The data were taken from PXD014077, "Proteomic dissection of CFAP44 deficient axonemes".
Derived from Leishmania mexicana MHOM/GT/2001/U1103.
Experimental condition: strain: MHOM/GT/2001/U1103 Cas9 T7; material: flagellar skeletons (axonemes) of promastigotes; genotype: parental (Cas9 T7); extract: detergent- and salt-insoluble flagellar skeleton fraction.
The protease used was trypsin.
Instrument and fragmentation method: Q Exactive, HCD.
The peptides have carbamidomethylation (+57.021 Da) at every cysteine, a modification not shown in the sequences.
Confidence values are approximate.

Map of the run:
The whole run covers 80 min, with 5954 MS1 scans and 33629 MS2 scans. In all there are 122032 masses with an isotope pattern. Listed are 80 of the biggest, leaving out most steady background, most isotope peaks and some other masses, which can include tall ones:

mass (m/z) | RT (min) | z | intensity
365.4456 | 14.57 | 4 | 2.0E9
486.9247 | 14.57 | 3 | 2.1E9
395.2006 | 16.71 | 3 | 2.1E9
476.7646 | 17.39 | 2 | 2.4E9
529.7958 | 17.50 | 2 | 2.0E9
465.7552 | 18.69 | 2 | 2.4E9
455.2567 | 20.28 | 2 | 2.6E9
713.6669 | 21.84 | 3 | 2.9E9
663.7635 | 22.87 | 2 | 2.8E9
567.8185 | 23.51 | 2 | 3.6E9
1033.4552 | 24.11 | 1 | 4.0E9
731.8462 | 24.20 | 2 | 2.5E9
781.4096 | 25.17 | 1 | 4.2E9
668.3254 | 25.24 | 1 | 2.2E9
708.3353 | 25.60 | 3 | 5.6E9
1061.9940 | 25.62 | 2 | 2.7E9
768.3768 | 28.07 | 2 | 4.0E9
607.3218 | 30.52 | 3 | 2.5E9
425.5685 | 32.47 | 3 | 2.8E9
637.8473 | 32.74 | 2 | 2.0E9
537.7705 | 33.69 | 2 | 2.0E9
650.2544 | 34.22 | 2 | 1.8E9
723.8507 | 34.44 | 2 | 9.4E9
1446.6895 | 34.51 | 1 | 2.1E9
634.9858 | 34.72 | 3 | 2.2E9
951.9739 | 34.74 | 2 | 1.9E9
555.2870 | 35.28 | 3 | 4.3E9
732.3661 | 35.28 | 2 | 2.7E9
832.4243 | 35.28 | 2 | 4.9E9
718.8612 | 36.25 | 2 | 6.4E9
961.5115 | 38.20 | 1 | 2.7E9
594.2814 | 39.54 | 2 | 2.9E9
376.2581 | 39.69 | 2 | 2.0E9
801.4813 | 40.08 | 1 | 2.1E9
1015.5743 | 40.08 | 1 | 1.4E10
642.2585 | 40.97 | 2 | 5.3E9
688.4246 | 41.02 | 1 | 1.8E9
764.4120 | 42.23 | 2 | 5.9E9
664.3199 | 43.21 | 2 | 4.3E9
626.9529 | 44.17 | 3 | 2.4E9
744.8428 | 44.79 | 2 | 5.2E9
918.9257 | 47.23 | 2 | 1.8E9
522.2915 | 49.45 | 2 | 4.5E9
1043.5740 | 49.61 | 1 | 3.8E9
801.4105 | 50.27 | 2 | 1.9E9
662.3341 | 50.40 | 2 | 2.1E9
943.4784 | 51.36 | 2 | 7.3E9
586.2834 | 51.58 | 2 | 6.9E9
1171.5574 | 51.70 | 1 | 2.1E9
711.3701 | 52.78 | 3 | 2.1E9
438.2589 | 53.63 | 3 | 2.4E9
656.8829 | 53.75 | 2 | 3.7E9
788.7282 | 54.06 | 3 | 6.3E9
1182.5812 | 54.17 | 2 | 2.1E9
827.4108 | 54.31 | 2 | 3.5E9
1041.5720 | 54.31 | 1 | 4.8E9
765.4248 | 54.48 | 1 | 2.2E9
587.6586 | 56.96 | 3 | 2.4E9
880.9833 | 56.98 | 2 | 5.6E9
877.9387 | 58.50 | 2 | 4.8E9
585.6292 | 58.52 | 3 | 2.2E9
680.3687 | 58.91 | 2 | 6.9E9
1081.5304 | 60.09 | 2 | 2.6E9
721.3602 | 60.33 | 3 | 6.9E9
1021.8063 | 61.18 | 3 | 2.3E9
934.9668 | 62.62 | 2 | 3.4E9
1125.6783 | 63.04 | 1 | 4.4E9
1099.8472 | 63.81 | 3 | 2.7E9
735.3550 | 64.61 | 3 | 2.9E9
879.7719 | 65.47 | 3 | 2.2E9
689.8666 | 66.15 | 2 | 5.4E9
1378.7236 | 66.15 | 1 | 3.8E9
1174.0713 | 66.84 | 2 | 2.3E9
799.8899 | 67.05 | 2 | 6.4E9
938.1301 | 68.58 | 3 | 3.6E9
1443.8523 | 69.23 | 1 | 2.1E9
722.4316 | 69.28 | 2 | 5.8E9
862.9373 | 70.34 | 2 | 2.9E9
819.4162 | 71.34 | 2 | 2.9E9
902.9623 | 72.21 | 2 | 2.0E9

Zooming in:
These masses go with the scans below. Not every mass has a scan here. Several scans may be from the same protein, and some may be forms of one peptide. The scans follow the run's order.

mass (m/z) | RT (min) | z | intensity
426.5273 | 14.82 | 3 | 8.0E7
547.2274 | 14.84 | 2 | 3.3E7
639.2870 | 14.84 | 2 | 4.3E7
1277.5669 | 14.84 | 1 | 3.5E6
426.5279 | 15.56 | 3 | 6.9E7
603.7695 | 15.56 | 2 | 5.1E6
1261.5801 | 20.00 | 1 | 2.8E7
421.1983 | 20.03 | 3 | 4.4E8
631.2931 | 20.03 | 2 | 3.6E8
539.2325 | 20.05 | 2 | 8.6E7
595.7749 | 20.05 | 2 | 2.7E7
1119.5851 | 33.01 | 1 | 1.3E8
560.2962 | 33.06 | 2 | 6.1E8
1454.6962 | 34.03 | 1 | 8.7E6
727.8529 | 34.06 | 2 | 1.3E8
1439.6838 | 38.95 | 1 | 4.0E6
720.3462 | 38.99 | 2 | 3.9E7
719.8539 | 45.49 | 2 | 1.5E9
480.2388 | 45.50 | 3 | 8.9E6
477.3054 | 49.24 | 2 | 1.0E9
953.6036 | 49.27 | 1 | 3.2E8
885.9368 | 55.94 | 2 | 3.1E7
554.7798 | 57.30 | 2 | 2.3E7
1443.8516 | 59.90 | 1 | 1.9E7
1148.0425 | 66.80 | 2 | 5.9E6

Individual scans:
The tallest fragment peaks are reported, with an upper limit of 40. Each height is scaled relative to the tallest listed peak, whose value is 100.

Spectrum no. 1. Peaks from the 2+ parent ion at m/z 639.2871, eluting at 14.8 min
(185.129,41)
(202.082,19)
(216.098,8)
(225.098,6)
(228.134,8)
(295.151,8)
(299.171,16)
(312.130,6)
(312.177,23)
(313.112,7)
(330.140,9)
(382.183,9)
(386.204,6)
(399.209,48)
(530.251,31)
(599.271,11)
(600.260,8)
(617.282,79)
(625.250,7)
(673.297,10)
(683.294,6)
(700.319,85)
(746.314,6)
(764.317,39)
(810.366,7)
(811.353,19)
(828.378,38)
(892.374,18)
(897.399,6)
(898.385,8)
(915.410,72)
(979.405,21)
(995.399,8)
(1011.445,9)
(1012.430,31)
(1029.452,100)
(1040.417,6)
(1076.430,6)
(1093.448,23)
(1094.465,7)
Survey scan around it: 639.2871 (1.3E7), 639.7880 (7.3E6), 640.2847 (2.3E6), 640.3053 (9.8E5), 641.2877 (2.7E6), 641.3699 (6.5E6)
Top hit: AINSQM[+15.9949]SMSHR [good]
Explained peaks:
y2: 312.18
y3: 399.21
y4: 530.25
y5: 617.28
y6: 764.32
y7: 892.37
y8: 979.41
y9: 1093.45
b2: 185.13
b3: 299.17
b4: 386.20
y2-NH3: 295.15
y3-NH3: 382.18
y5-H2O: 599.27
y5-NH3: 600.26
y6-CH4SO: 700.32
y6-H2O: 746.31
y7-CH4SO: 828.38
y8-CH4SO: 915.41
y9-CH4SO: 1029.45
y9-NH3: 1076.43
internal NS: 202.08
internal SQ: 216.10
internal SH: 225.10
internal IN: 228.13
internal NSQ-H2O: 312.13
internal NSQ: 330.14

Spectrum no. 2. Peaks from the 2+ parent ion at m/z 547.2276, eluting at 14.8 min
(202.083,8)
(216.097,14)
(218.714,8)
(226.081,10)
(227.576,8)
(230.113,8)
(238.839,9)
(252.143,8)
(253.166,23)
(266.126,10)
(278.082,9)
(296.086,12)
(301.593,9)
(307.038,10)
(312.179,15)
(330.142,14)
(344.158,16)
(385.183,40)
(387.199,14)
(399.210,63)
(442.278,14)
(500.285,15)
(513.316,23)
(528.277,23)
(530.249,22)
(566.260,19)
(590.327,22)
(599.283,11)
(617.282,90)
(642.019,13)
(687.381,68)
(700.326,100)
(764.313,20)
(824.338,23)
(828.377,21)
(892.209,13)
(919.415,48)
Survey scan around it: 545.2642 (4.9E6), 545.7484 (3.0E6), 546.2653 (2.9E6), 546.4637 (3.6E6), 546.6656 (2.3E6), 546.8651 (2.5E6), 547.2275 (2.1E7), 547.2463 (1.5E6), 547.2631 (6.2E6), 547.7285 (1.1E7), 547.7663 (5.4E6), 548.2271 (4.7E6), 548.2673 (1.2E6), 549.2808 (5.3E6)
Relative to scan 1, the neutral mass is about 184.12 Da lighter. The two peak together, so the shorter may have broken off the longer in the ion source. Shared peaks include scan 1's y2, y3, y4, y5 and y6. Moved by the same mass: that scan's b4 to 202.08 (b2 here).
Top hit: NSQM[+15.9949]SMSHR [firm]
Explained peaks:
y2: 312.18
y3: 399.21
y4: 530.25
y5: 617.28
y6: 764.31
b2: 202.08
b3: 330.14
y5-H2O: 599.28
y7-CH4SO: 828.38

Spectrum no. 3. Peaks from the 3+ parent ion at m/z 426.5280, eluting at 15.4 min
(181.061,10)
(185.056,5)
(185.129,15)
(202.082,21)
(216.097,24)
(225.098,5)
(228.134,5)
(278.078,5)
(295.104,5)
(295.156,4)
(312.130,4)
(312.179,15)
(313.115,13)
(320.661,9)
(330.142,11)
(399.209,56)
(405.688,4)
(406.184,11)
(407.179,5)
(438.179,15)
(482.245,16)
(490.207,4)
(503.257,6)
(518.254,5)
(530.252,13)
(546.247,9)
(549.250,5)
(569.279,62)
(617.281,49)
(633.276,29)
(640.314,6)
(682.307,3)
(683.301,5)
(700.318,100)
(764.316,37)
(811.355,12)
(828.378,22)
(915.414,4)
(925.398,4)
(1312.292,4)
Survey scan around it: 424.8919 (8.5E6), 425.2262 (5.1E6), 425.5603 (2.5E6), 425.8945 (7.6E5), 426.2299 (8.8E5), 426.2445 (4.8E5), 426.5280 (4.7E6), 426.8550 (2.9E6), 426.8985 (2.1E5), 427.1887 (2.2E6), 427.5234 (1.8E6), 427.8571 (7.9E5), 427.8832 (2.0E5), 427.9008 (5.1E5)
The same neutral mass as scan 1, in a different charge state. Shared peaks include that scan's b2, y2, y3, y4, y5 and y6.
Top hit: AINSQM[+15.9949]SMSHR [good]; AINSQMSM[+15.9949]SHR [speculative]
The doubt is over which residue is modified.
Explained peaks (best match):
y2: 312.18
y3: 399.21
y4: 530.25
y5: 617.28
y6: 764.32
y8++: 490.21
b2: 185.13
y6-CH4SO: 700.32
y7-CH4SO: 828.38
y7-NH3++: 438.18
y8-CH4SO: 915.41
internal NSQ-H2O: 312.13
internal NSQ: 330.14

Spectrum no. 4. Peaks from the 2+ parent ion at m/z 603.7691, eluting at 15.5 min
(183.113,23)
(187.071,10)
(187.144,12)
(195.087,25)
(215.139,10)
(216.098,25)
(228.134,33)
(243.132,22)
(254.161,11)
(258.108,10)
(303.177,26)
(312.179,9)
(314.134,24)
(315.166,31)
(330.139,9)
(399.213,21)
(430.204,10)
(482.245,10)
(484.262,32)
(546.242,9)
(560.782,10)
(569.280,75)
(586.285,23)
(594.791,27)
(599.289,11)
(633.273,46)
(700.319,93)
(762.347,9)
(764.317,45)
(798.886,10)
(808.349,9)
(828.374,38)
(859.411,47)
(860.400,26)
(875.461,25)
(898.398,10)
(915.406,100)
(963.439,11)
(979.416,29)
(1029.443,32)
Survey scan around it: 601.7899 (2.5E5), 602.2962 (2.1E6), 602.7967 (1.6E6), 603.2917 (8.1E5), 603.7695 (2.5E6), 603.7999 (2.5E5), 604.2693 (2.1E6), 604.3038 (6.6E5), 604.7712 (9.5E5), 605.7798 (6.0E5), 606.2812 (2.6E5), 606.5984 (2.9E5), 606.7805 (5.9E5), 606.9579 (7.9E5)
Relative to scan 1, this peptide measures about 71.04 Da lighter. Shared peaks include that scan's y2, y3, y6 and y8. Moved by the same mass: that scan's b3 to 228.13 (b2 here), b4 to 315.17 (b3 here), y5 to 546.24 (y4 here).
Top hit: INSQMSM[+15.9949]SHR [firm]
Explained peaks:
y2: 312.18
y3: 399.21
y4: 546.24
y5: 633.27
y6: 764.32
y8: 979.42
b2: 228.13
b3: 315.17
y4-CH4SO: 482.25
y5-CH4SO: 569.28
y6-CH4SO: 700.32
y7-CH4SO: 828.37
y8-CH4SO: 915.41
internal NSQ: 330.14

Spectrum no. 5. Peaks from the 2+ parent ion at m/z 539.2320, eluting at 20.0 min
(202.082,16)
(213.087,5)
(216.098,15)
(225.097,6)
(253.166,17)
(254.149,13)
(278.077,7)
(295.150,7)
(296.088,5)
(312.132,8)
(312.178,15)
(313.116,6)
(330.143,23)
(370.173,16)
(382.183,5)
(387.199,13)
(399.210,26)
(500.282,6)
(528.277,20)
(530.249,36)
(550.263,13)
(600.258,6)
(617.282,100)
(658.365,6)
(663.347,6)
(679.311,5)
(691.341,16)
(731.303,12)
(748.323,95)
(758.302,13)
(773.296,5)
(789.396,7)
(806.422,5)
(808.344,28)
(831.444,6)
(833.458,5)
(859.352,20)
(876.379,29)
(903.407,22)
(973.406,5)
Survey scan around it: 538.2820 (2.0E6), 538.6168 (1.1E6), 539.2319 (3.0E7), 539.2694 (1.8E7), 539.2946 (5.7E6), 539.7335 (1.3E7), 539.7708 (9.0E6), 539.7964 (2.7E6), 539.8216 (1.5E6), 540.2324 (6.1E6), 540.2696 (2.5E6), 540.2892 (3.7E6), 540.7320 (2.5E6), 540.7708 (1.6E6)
Relative to scan 2, the neutral mass is about 15.99 Da lighter. Recurring here: that scan's b2, b3, y2, y3, y4 and y5. Moved by the same mass: scan 2's y6 to 748.32.
Top hit: NSQMSMSHR [firm]
Explained peaks:
y2: 312.18
y3: 399.21
y4: 530.25
y5: 617.28
y6: 748.32
y7: 876.38
b2: 202.08
b3: 330.14
y2-NH3: 295.15
y3-NH3: 382.18
y5-NH3: 600.26
y6-NH3: 731.30
y7-NH3: 859.35
b3-H2O: 312.13
b3-NH3: 313.12
internal SQ: 216.10
internal SH: 225.10

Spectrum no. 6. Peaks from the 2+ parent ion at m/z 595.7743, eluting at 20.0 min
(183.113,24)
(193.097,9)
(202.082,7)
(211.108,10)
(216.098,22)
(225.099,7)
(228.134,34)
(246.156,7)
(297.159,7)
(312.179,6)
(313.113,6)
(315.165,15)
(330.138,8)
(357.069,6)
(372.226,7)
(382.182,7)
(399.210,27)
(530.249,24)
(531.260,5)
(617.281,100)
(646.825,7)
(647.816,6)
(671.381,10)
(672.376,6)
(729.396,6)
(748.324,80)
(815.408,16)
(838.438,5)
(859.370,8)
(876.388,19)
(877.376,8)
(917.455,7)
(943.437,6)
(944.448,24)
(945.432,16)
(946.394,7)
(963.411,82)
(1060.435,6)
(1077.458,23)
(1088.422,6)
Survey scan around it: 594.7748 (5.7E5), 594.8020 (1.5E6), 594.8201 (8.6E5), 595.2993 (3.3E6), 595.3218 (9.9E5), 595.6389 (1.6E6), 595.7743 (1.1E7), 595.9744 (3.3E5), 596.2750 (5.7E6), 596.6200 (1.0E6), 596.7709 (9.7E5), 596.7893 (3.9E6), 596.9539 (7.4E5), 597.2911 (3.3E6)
Against scan 4, this peptide measures about 15.99 Da lighter. Recurring here: scan 4's b2, b3, y2 and y3. Moved by the same mass: that scan's y4 to 530.25, y5 to 617.28, y6 to 748.32, y8 to 963.41.
Top hit: INSQMSMSHR [firm]
Explained peaks:
y2: 312.18
y3: 399.21
y4: 530.25
y5: 617.28
y6: 748.32
y7: 876.39
y8: 963.41
y9: 1077.46
b2: 228.13
b3: 315.17
y3-NH3: 382.18
y8-NH3: 946.39
y9-NH3: 1060.44
b2-NH3: 211.11
b3-H2O: 297.16
internal NS: 202.08
internal SQ: 216.10
internal SH: 225.10
internal NSQ: 330.14

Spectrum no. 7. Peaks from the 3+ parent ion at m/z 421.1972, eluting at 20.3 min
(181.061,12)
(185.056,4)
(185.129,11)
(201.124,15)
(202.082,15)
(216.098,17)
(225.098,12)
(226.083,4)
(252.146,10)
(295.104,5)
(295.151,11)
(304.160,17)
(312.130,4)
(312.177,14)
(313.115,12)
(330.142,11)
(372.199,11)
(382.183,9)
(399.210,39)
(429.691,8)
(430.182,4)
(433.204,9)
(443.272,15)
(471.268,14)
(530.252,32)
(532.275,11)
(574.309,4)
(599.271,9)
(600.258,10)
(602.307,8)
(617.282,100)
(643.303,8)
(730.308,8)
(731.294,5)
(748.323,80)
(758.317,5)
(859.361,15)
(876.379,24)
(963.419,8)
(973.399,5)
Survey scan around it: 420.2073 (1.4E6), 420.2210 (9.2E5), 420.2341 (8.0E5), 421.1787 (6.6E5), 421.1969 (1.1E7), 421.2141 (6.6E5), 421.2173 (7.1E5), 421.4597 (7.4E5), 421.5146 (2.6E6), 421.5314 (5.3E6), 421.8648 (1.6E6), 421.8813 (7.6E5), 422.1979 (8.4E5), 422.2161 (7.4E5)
Relative to scan 1, this peptide measures about 15.99 Da lighter. The peaks in common include scan 1's b2, y2, y3, y4 and y5. Moved by the same mass: scan 1's y6 to 748.32, y7 to 876.38, y8 to 963.42.
Top hit: AINSQMSMSHR [firm]
Explained peaks:
y2: 312.18
y3: 399.21
y4: 530.25
y5: 617.28
y6: 748.32
y7: 876.38
y8: 963.42
b2: 185.13
y2-NH3: 295.15
y3-NH3: 382.18
y5-H2O: 599.27
y5-NH3: 600.26
y6-H2O: 730.31
y6-NH3: 731.29
y7-NH3: 859.36
y7-H2O++: 429.69
y7-NH3++: 430.18
internal NS: 202.08
internal SQ: 216.10
internal SH: 225.10
internal NSQ-H2O: 312.13
internal NSQ: 330.14

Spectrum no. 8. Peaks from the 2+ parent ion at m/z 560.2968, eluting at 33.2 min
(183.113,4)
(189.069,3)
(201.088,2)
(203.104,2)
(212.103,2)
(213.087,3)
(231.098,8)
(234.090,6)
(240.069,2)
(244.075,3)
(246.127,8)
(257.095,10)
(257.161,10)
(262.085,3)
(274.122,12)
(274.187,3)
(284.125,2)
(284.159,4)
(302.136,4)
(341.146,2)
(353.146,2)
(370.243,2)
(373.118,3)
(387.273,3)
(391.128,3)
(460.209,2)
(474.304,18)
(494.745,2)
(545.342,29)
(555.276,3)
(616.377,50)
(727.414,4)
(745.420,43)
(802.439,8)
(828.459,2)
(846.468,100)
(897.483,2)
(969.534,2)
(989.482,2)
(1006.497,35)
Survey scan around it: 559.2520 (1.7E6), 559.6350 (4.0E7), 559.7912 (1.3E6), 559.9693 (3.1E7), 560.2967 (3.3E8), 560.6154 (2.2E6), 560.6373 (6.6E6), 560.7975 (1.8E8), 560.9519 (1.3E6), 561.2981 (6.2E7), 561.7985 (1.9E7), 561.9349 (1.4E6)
Top hit: ICTEAASIVR [firm]
Explained peaks:
y2: 274.19
y3: 387.27
y4: 474.30
y5: 545.34
y6: 616.38
y7: 745.42
y8: 846.47
y9: 1006.50
b2: 274.12
y2-NH3: 257.16
y3-NH3: 370.24
y7-H2O: 727.41
y8-H2O: 828.46
y9-H2O++: 494.75
a2: 246.13
internal EA: 201.09
internal TE-CO: 203.10
internal TE-H2O: 213.09
internal TE: 231.10
internal CT-CO: 234.09
internal CT-H2O: 244.08
internal CT: 262.09
internal TEA-H2O: 284.13
internal TEA: 302.14
internal CTE-H2O: 373.12
internal CTE: 391.13

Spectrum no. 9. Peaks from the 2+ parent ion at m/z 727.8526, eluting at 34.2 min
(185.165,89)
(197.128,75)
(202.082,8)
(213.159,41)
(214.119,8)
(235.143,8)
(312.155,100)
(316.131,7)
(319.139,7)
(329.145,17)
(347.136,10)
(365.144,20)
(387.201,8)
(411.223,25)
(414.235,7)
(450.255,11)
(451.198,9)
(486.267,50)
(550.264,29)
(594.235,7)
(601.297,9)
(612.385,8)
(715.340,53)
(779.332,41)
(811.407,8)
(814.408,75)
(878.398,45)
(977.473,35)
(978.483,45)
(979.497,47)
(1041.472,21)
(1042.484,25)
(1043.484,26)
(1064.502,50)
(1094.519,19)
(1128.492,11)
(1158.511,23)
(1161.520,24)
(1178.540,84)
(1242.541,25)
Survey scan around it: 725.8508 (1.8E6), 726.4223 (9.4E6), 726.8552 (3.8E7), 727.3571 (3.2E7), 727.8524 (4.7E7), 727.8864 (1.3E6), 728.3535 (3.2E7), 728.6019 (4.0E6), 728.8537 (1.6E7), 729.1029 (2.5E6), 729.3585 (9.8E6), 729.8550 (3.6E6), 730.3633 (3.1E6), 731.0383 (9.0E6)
Top hit: IVNSYVNDVM[+15.9949]ER [firm]
Explained peaks:
y3: 451.20
y4: 550.26
y6: 779.33
y7: 878.40
y8: 1041.47
y9: 1128.49
y10: 1242.54
b2: 213.16
b4: 414.24
y3-CH4SO: 387.20
y4-CH4SO: 486.27
y5-CH4SO: 601.30
y6-CH4SO: 715.34
y7-CH4SO: 814.41
y8-CH4SO: 977.47
y9-CH4SO: 1064.50
y10-CH4SO: 1178.54
a2: 185.17
internal VND: 329.15
internal NSY-H2O: 347.14
internal NSY: 365.14
y8 isotope: 1042.48
y8 2nd isotope: 1043.48

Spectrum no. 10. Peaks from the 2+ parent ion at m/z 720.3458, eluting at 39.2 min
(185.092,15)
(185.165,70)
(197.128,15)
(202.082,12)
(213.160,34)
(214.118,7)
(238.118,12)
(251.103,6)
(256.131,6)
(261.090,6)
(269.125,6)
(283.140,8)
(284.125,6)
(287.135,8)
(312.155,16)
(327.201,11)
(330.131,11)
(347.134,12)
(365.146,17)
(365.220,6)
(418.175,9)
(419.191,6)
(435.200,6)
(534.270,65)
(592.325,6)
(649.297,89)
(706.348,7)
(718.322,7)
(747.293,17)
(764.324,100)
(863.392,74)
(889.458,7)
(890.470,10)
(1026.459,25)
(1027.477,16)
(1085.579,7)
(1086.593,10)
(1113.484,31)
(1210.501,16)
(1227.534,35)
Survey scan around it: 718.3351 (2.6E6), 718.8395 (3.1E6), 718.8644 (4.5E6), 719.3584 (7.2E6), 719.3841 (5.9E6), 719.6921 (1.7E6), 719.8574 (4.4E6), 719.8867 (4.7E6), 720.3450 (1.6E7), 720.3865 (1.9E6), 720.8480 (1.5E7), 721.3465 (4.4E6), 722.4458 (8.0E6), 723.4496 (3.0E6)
Compared with scan 9, the neutral mass is about 15.01 Da lighter. Shared peaks include scan 9's b2. Shifted by that mass: scan 9's y6 to 764.32, y7 to 863.39, y8 to 1026.46, y9 to 1113.48, y10 to 1227.53.
Top hit: IVNSYVN[+0.9840]DVMER [firm]
Explained peaks:
y3: 435.20
y4: 534.27
y5: 649.30
y6: 764.32
y7: 863.39
y8: 1026.46
y9: 1113.48
y10: 1227.53
b2: 213.16
b3: 327.20
y2-NH3: 287.14
y3-NH3: 418.18
y6-NH3: 747.29
y10-NH3: 1210.50
a2: 185.17
internal NS: 202.08
internal VN: 214.12
internal SY: 251.10
internal ME: 261.09
internal VN[+0.9840]D: 330.13
internal NSY-H2O: 347.13
internal NSY: 365.15

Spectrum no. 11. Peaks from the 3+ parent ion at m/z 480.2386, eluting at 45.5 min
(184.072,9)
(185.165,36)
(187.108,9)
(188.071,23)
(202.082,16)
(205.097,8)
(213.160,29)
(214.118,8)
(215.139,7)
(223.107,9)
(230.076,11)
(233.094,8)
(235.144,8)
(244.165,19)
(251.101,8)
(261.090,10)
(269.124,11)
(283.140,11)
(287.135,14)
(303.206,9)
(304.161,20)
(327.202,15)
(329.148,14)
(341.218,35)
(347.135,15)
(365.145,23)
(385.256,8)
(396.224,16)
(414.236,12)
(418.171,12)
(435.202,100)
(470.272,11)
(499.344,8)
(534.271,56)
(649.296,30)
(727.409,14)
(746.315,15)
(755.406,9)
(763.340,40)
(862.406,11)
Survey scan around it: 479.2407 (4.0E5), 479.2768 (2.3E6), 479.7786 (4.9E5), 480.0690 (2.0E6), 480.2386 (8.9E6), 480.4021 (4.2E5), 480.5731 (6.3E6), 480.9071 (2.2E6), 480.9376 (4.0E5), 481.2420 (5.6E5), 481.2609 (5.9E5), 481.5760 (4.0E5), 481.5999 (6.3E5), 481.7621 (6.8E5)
Against scan 10, this peptide measures about 0.98 Da lighter. The peaks in common include that scan's b2, b3, y3, y4 and y5. Moved by the same mass: that scan's y6 to 763.34, y7 to 862.41.
Top hit: IVNSYVNDVMER [firm]
Explained peaks:
y2: 304.16
y3: 435.20
y4: 534.27
y5: 649.30
y6: 763.34
y7: 862.41
b2: 213.16
b3: 327.20
b4: 414.24
y2-NH3: 287.14
y3-NH3: 418.17
y6-NH3: 746.32
b4-H2O: 396.22
a2: 185.17
internal NS-H2O: 184.07
internal NS: 202.08
internal VN: 214.12
internal SY-CO: 223.11
internal ND: 230.08
internal ME-CO: 233.09
internal SY: 251.10
internal ME: 261.09
internal VND: 329.15
internal NSY-H2O: 347.14
internal NSY: 365.15

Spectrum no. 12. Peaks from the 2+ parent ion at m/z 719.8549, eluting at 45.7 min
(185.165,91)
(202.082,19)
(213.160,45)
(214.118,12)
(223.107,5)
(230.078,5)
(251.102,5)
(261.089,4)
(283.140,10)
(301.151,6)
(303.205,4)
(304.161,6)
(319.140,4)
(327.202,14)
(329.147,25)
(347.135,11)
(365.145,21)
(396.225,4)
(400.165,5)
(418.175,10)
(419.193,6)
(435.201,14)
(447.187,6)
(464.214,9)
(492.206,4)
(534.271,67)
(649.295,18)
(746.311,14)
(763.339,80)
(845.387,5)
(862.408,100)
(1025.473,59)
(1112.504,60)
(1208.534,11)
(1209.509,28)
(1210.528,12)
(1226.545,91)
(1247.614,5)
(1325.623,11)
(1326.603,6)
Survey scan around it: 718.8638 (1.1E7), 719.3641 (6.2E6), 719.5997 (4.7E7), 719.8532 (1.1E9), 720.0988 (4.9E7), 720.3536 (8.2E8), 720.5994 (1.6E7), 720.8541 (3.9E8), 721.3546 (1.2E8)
The same neutral mass as scan 11, in a different charge state and at about the same time. Recurring here: scan 11's b2, b3, y2, y3, y4, y5, y6 and y7.
Top hit: IVNSYVNDVMER [firm]
Explained peaks:
y2: 304.16
y3: 435.20
y4: 534.27
y5: 649.30
y6: 763.34
y7: 862.41
y8: 1025.47
y9: 1112.50
y10: 1226.55
y11: 1325.62
b2: 213.16
b3: 327.20
y3-NH3: 418.18
y6-NH3: 746.31
y7-NH3: 845.39
y10-H2O: 1208.53
y10-NH3: 1209.51
b4-H2O: 396.23
a2: 185.17
internal NS: 202.08
internal VN: 214.12
internal SY-CO: 223.11
internal ND: 230.08
internal SY: 251.10
internal ME: 261.09
internal VNS-H2O: 283.14
internal VNS: 301.15
internal VND: 329.15
internal NSY-H2O: 347.14
internal NSY: 365.15
internal VNSY: 464.21
internal YVND: 492.21

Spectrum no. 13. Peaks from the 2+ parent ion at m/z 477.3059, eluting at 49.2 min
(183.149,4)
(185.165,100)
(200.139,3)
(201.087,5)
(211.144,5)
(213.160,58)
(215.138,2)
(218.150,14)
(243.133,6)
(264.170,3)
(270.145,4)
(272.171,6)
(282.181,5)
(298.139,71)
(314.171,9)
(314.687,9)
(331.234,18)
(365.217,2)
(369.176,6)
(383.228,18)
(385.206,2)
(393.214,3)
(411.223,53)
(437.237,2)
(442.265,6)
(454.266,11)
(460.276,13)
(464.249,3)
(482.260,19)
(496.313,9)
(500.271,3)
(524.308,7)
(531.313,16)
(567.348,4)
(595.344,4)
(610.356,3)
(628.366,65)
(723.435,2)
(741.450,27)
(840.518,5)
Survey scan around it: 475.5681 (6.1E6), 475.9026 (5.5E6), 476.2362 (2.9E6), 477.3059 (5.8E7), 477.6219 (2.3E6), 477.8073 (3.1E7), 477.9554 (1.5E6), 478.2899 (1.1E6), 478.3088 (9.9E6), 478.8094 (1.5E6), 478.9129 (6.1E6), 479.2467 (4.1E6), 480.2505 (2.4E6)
Top hit: IVLPAELAK [firm]
Explained peaks:
y2: 218.15
y3: 331.23
y4: 460.28
y5: 531.31
y6: 628.37
y6++: 314.69
y7: 741.45
y8: 840.52
b2: 213.16
y2-H2O: 200.14
y4-H2O: 442.27
y6-H2O: 610.36
y7-H2O: 723.44
a2: 185.17
internal LP-CO: 183.15
internal AE: 201.09
internal LP: 211.14
internal EL-CO: 215.14
internal EL: 243.13
internal LPA: 282.18
internal PAE: 298.14
internal AEL: 314.17
internal AELA: 385.21
internal LPAE: 411.22
internal PAELA: 482.26

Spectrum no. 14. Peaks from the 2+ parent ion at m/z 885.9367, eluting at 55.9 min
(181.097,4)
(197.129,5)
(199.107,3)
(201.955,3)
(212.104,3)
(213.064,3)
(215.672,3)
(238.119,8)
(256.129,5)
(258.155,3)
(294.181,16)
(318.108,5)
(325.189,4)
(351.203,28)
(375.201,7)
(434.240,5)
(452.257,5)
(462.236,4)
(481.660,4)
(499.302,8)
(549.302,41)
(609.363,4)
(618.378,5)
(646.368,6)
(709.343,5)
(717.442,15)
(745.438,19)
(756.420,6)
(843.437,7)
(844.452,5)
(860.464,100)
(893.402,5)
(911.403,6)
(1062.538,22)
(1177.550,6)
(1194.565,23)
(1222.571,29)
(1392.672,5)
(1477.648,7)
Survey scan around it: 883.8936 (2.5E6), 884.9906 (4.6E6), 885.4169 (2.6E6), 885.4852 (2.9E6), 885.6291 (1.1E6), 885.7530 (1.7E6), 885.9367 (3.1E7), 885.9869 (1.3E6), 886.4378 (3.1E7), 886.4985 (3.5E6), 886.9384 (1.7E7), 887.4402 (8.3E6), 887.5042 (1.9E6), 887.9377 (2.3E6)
Top hit: no confident match

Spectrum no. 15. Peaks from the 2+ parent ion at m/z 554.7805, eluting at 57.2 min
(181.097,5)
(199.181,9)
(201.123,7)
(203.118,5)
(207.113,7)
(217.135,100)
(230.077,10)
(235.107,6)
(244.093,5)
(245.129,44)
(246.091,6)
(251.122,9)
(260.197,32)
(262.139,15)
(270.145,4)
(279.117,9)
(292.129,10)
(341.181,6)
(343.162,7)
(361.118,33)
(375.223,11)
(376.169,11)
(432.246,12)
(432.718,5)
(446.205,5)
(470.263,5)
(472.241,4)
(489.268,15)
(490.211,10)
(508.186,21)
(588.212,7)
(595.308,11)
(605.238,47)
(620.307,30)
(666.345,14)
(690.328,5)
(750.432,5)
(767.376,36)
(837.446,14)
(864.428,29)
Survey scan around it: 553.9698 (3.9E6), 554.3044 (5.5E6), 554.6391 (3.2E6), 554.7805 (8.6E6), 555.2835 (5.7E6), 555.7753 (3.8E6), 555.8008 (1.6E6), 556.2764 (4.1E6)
Top hit: IMPFMNDIK [firm]
Explained peaks:
y2: 260.20
y3: 375.22
y4: 489.27
y5: 620.31
y6: 767.38
y7: 864.43
y7++: 432.72
b2: 245.13
y4-NH3: 472.24
a2: 217.14
internal ND: 230.08
internal MN: 246.09
internal FM-CO: 251.12
internal FM: 279.12
internal NDI: 343.16
internal MND: 361.12
internal MPF: 376.17
internal PFMN: 490.21
internal FMND: 508.19
internal PFMND: 605.24

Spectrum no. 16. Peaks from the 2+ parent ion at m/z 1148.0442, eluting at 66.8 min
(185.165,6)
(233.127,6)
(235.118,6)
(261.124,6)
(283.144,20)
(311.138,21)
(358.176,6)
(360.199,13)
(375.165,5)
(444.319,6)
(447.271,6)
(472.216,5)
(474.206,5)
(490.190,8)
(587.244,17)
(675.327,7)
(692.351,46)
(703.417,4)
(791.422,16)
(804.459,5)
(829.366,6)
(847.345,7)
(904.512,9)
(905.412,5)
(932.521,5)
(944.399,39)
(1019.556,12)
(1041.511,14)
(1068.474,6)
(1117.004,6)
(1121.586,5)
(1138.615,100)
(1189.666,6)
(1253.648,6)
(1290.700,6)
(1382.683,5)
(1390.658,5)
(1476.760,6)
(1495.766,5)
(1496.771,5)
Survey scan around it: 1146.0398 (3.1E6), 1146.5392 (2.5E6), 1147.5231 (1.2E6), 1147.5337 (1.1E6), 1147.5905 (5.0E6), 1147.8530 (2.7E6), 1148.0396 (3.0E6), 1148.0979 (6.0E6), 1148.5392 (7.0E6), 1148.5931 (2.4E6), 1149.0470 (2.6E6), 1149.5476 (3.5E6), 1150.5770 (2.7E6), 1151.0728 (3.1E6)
Top hit: YFYANCGETGISGATMQALLK [firm]
Explained peaks:
y4: 444.32
y6: 703.42
y7: 804.46
y9: 932.52
y10: 1019.56
y12: 1189.67
y13: 1290.70
y15: 1476.76
b2: 311.14
b3: 474.21
a2: 283.14

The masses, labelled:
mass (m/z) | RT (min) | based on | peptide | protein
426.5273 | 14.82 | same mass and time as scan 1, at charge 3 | AINSQM[+15.9949]SMSHR | Histone H2B (E9AR94)
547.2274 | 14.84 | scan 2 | NSQM[+15.9949]SMSHR | Histone H2B (E9AR94)
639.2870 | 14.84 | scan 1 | AINSQM[+15.9949]SMSHR | Histone H2B (E9AR94)
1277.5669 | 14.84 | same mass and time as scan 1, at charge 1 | AINSQM[+15.9949]SMSHR | Histone H2B (E9AR94)
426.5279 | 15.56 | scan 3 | AINSQM[+15.9949]SMSHR (site uncertain) | Histone H2B (E9AR94)
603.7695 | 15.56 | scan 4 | INSQMSM[+15.9949]SHR | Histone H2B (E9AR94)
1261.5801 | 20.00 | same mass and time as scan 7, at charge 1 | AINSQMSMSHR | Histone H2B (E9AR94)
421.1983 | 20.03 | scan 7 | AINSQMSMSHR | Histone H2B (E9AR94)
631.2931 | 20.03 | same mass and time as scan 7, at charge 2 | AINSQMSMSHR | Histone H2B (E9AR94)
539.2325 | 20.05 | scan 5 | NSQMSMSHR | Histone H2B (E9AR94)
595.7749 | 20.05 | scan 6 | INSQMSMSHR | Histone H2B (E9AR94)
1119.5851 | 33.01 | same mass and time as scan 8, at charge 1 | ICTEAASIVR | Histone H2B (E9AR94)
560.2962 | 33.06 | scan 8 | ICTEAASIVR | Histone H2B (E9AR94)
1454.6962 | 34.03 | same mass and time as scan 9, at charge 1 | IVNSYVNDVM[+15.9949]ER | Histone H2B (E9AR94)
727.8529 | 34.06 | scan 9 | IVNSYVNDVM[+15.9949]ER | Histone H2B (E9AR94)
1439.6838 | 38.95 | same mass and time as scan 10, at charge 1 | IVNSYVN[+0.9840]DVMER | Histone H2B (E9AR94)
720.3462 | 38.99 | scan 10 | IVNSYVN[+0.9840]DVMER | Histone H2B (E9AR94)
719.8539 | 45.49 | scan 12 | IVNSYVNDVMER | Histone H2B (E9AR94)
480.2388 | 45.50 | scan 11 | IVNSYVNDVMER | Histone H2B (E9AR94)
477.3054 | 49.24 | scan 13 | IVLPAELAK | Histone H2B (E9AR94)
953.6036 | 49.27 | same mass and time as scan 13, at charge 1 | IVLPAELAK | Histone H2B (E9AR94)
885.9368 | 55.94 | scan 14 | unknown | -
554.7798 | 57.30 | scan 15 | IMPFMNDIK | Uncharacterized protein (E9B444)
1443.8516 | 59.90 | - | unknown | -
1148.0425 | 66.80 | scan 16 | YFYANCGETGISGATMQALLK | Uncharacterized protein (E9B444)

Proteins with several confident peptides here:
- Scans 1, 2, 3, 4, 5, 6, 7, 8, 9, 10, 11, 12 and 13: 6 peptides of Histone H2B (LMXM_17_1220, E9AR94). These scans cover residues 31-41, 45-66 and 84-92 of its 107 residues.
- Scans 15 and 16: 2 peptides of Uncharacterized protein (LMXM_32_2060, E9B444). These scans cover residues 23-43 and 101-109 of its 116 residues.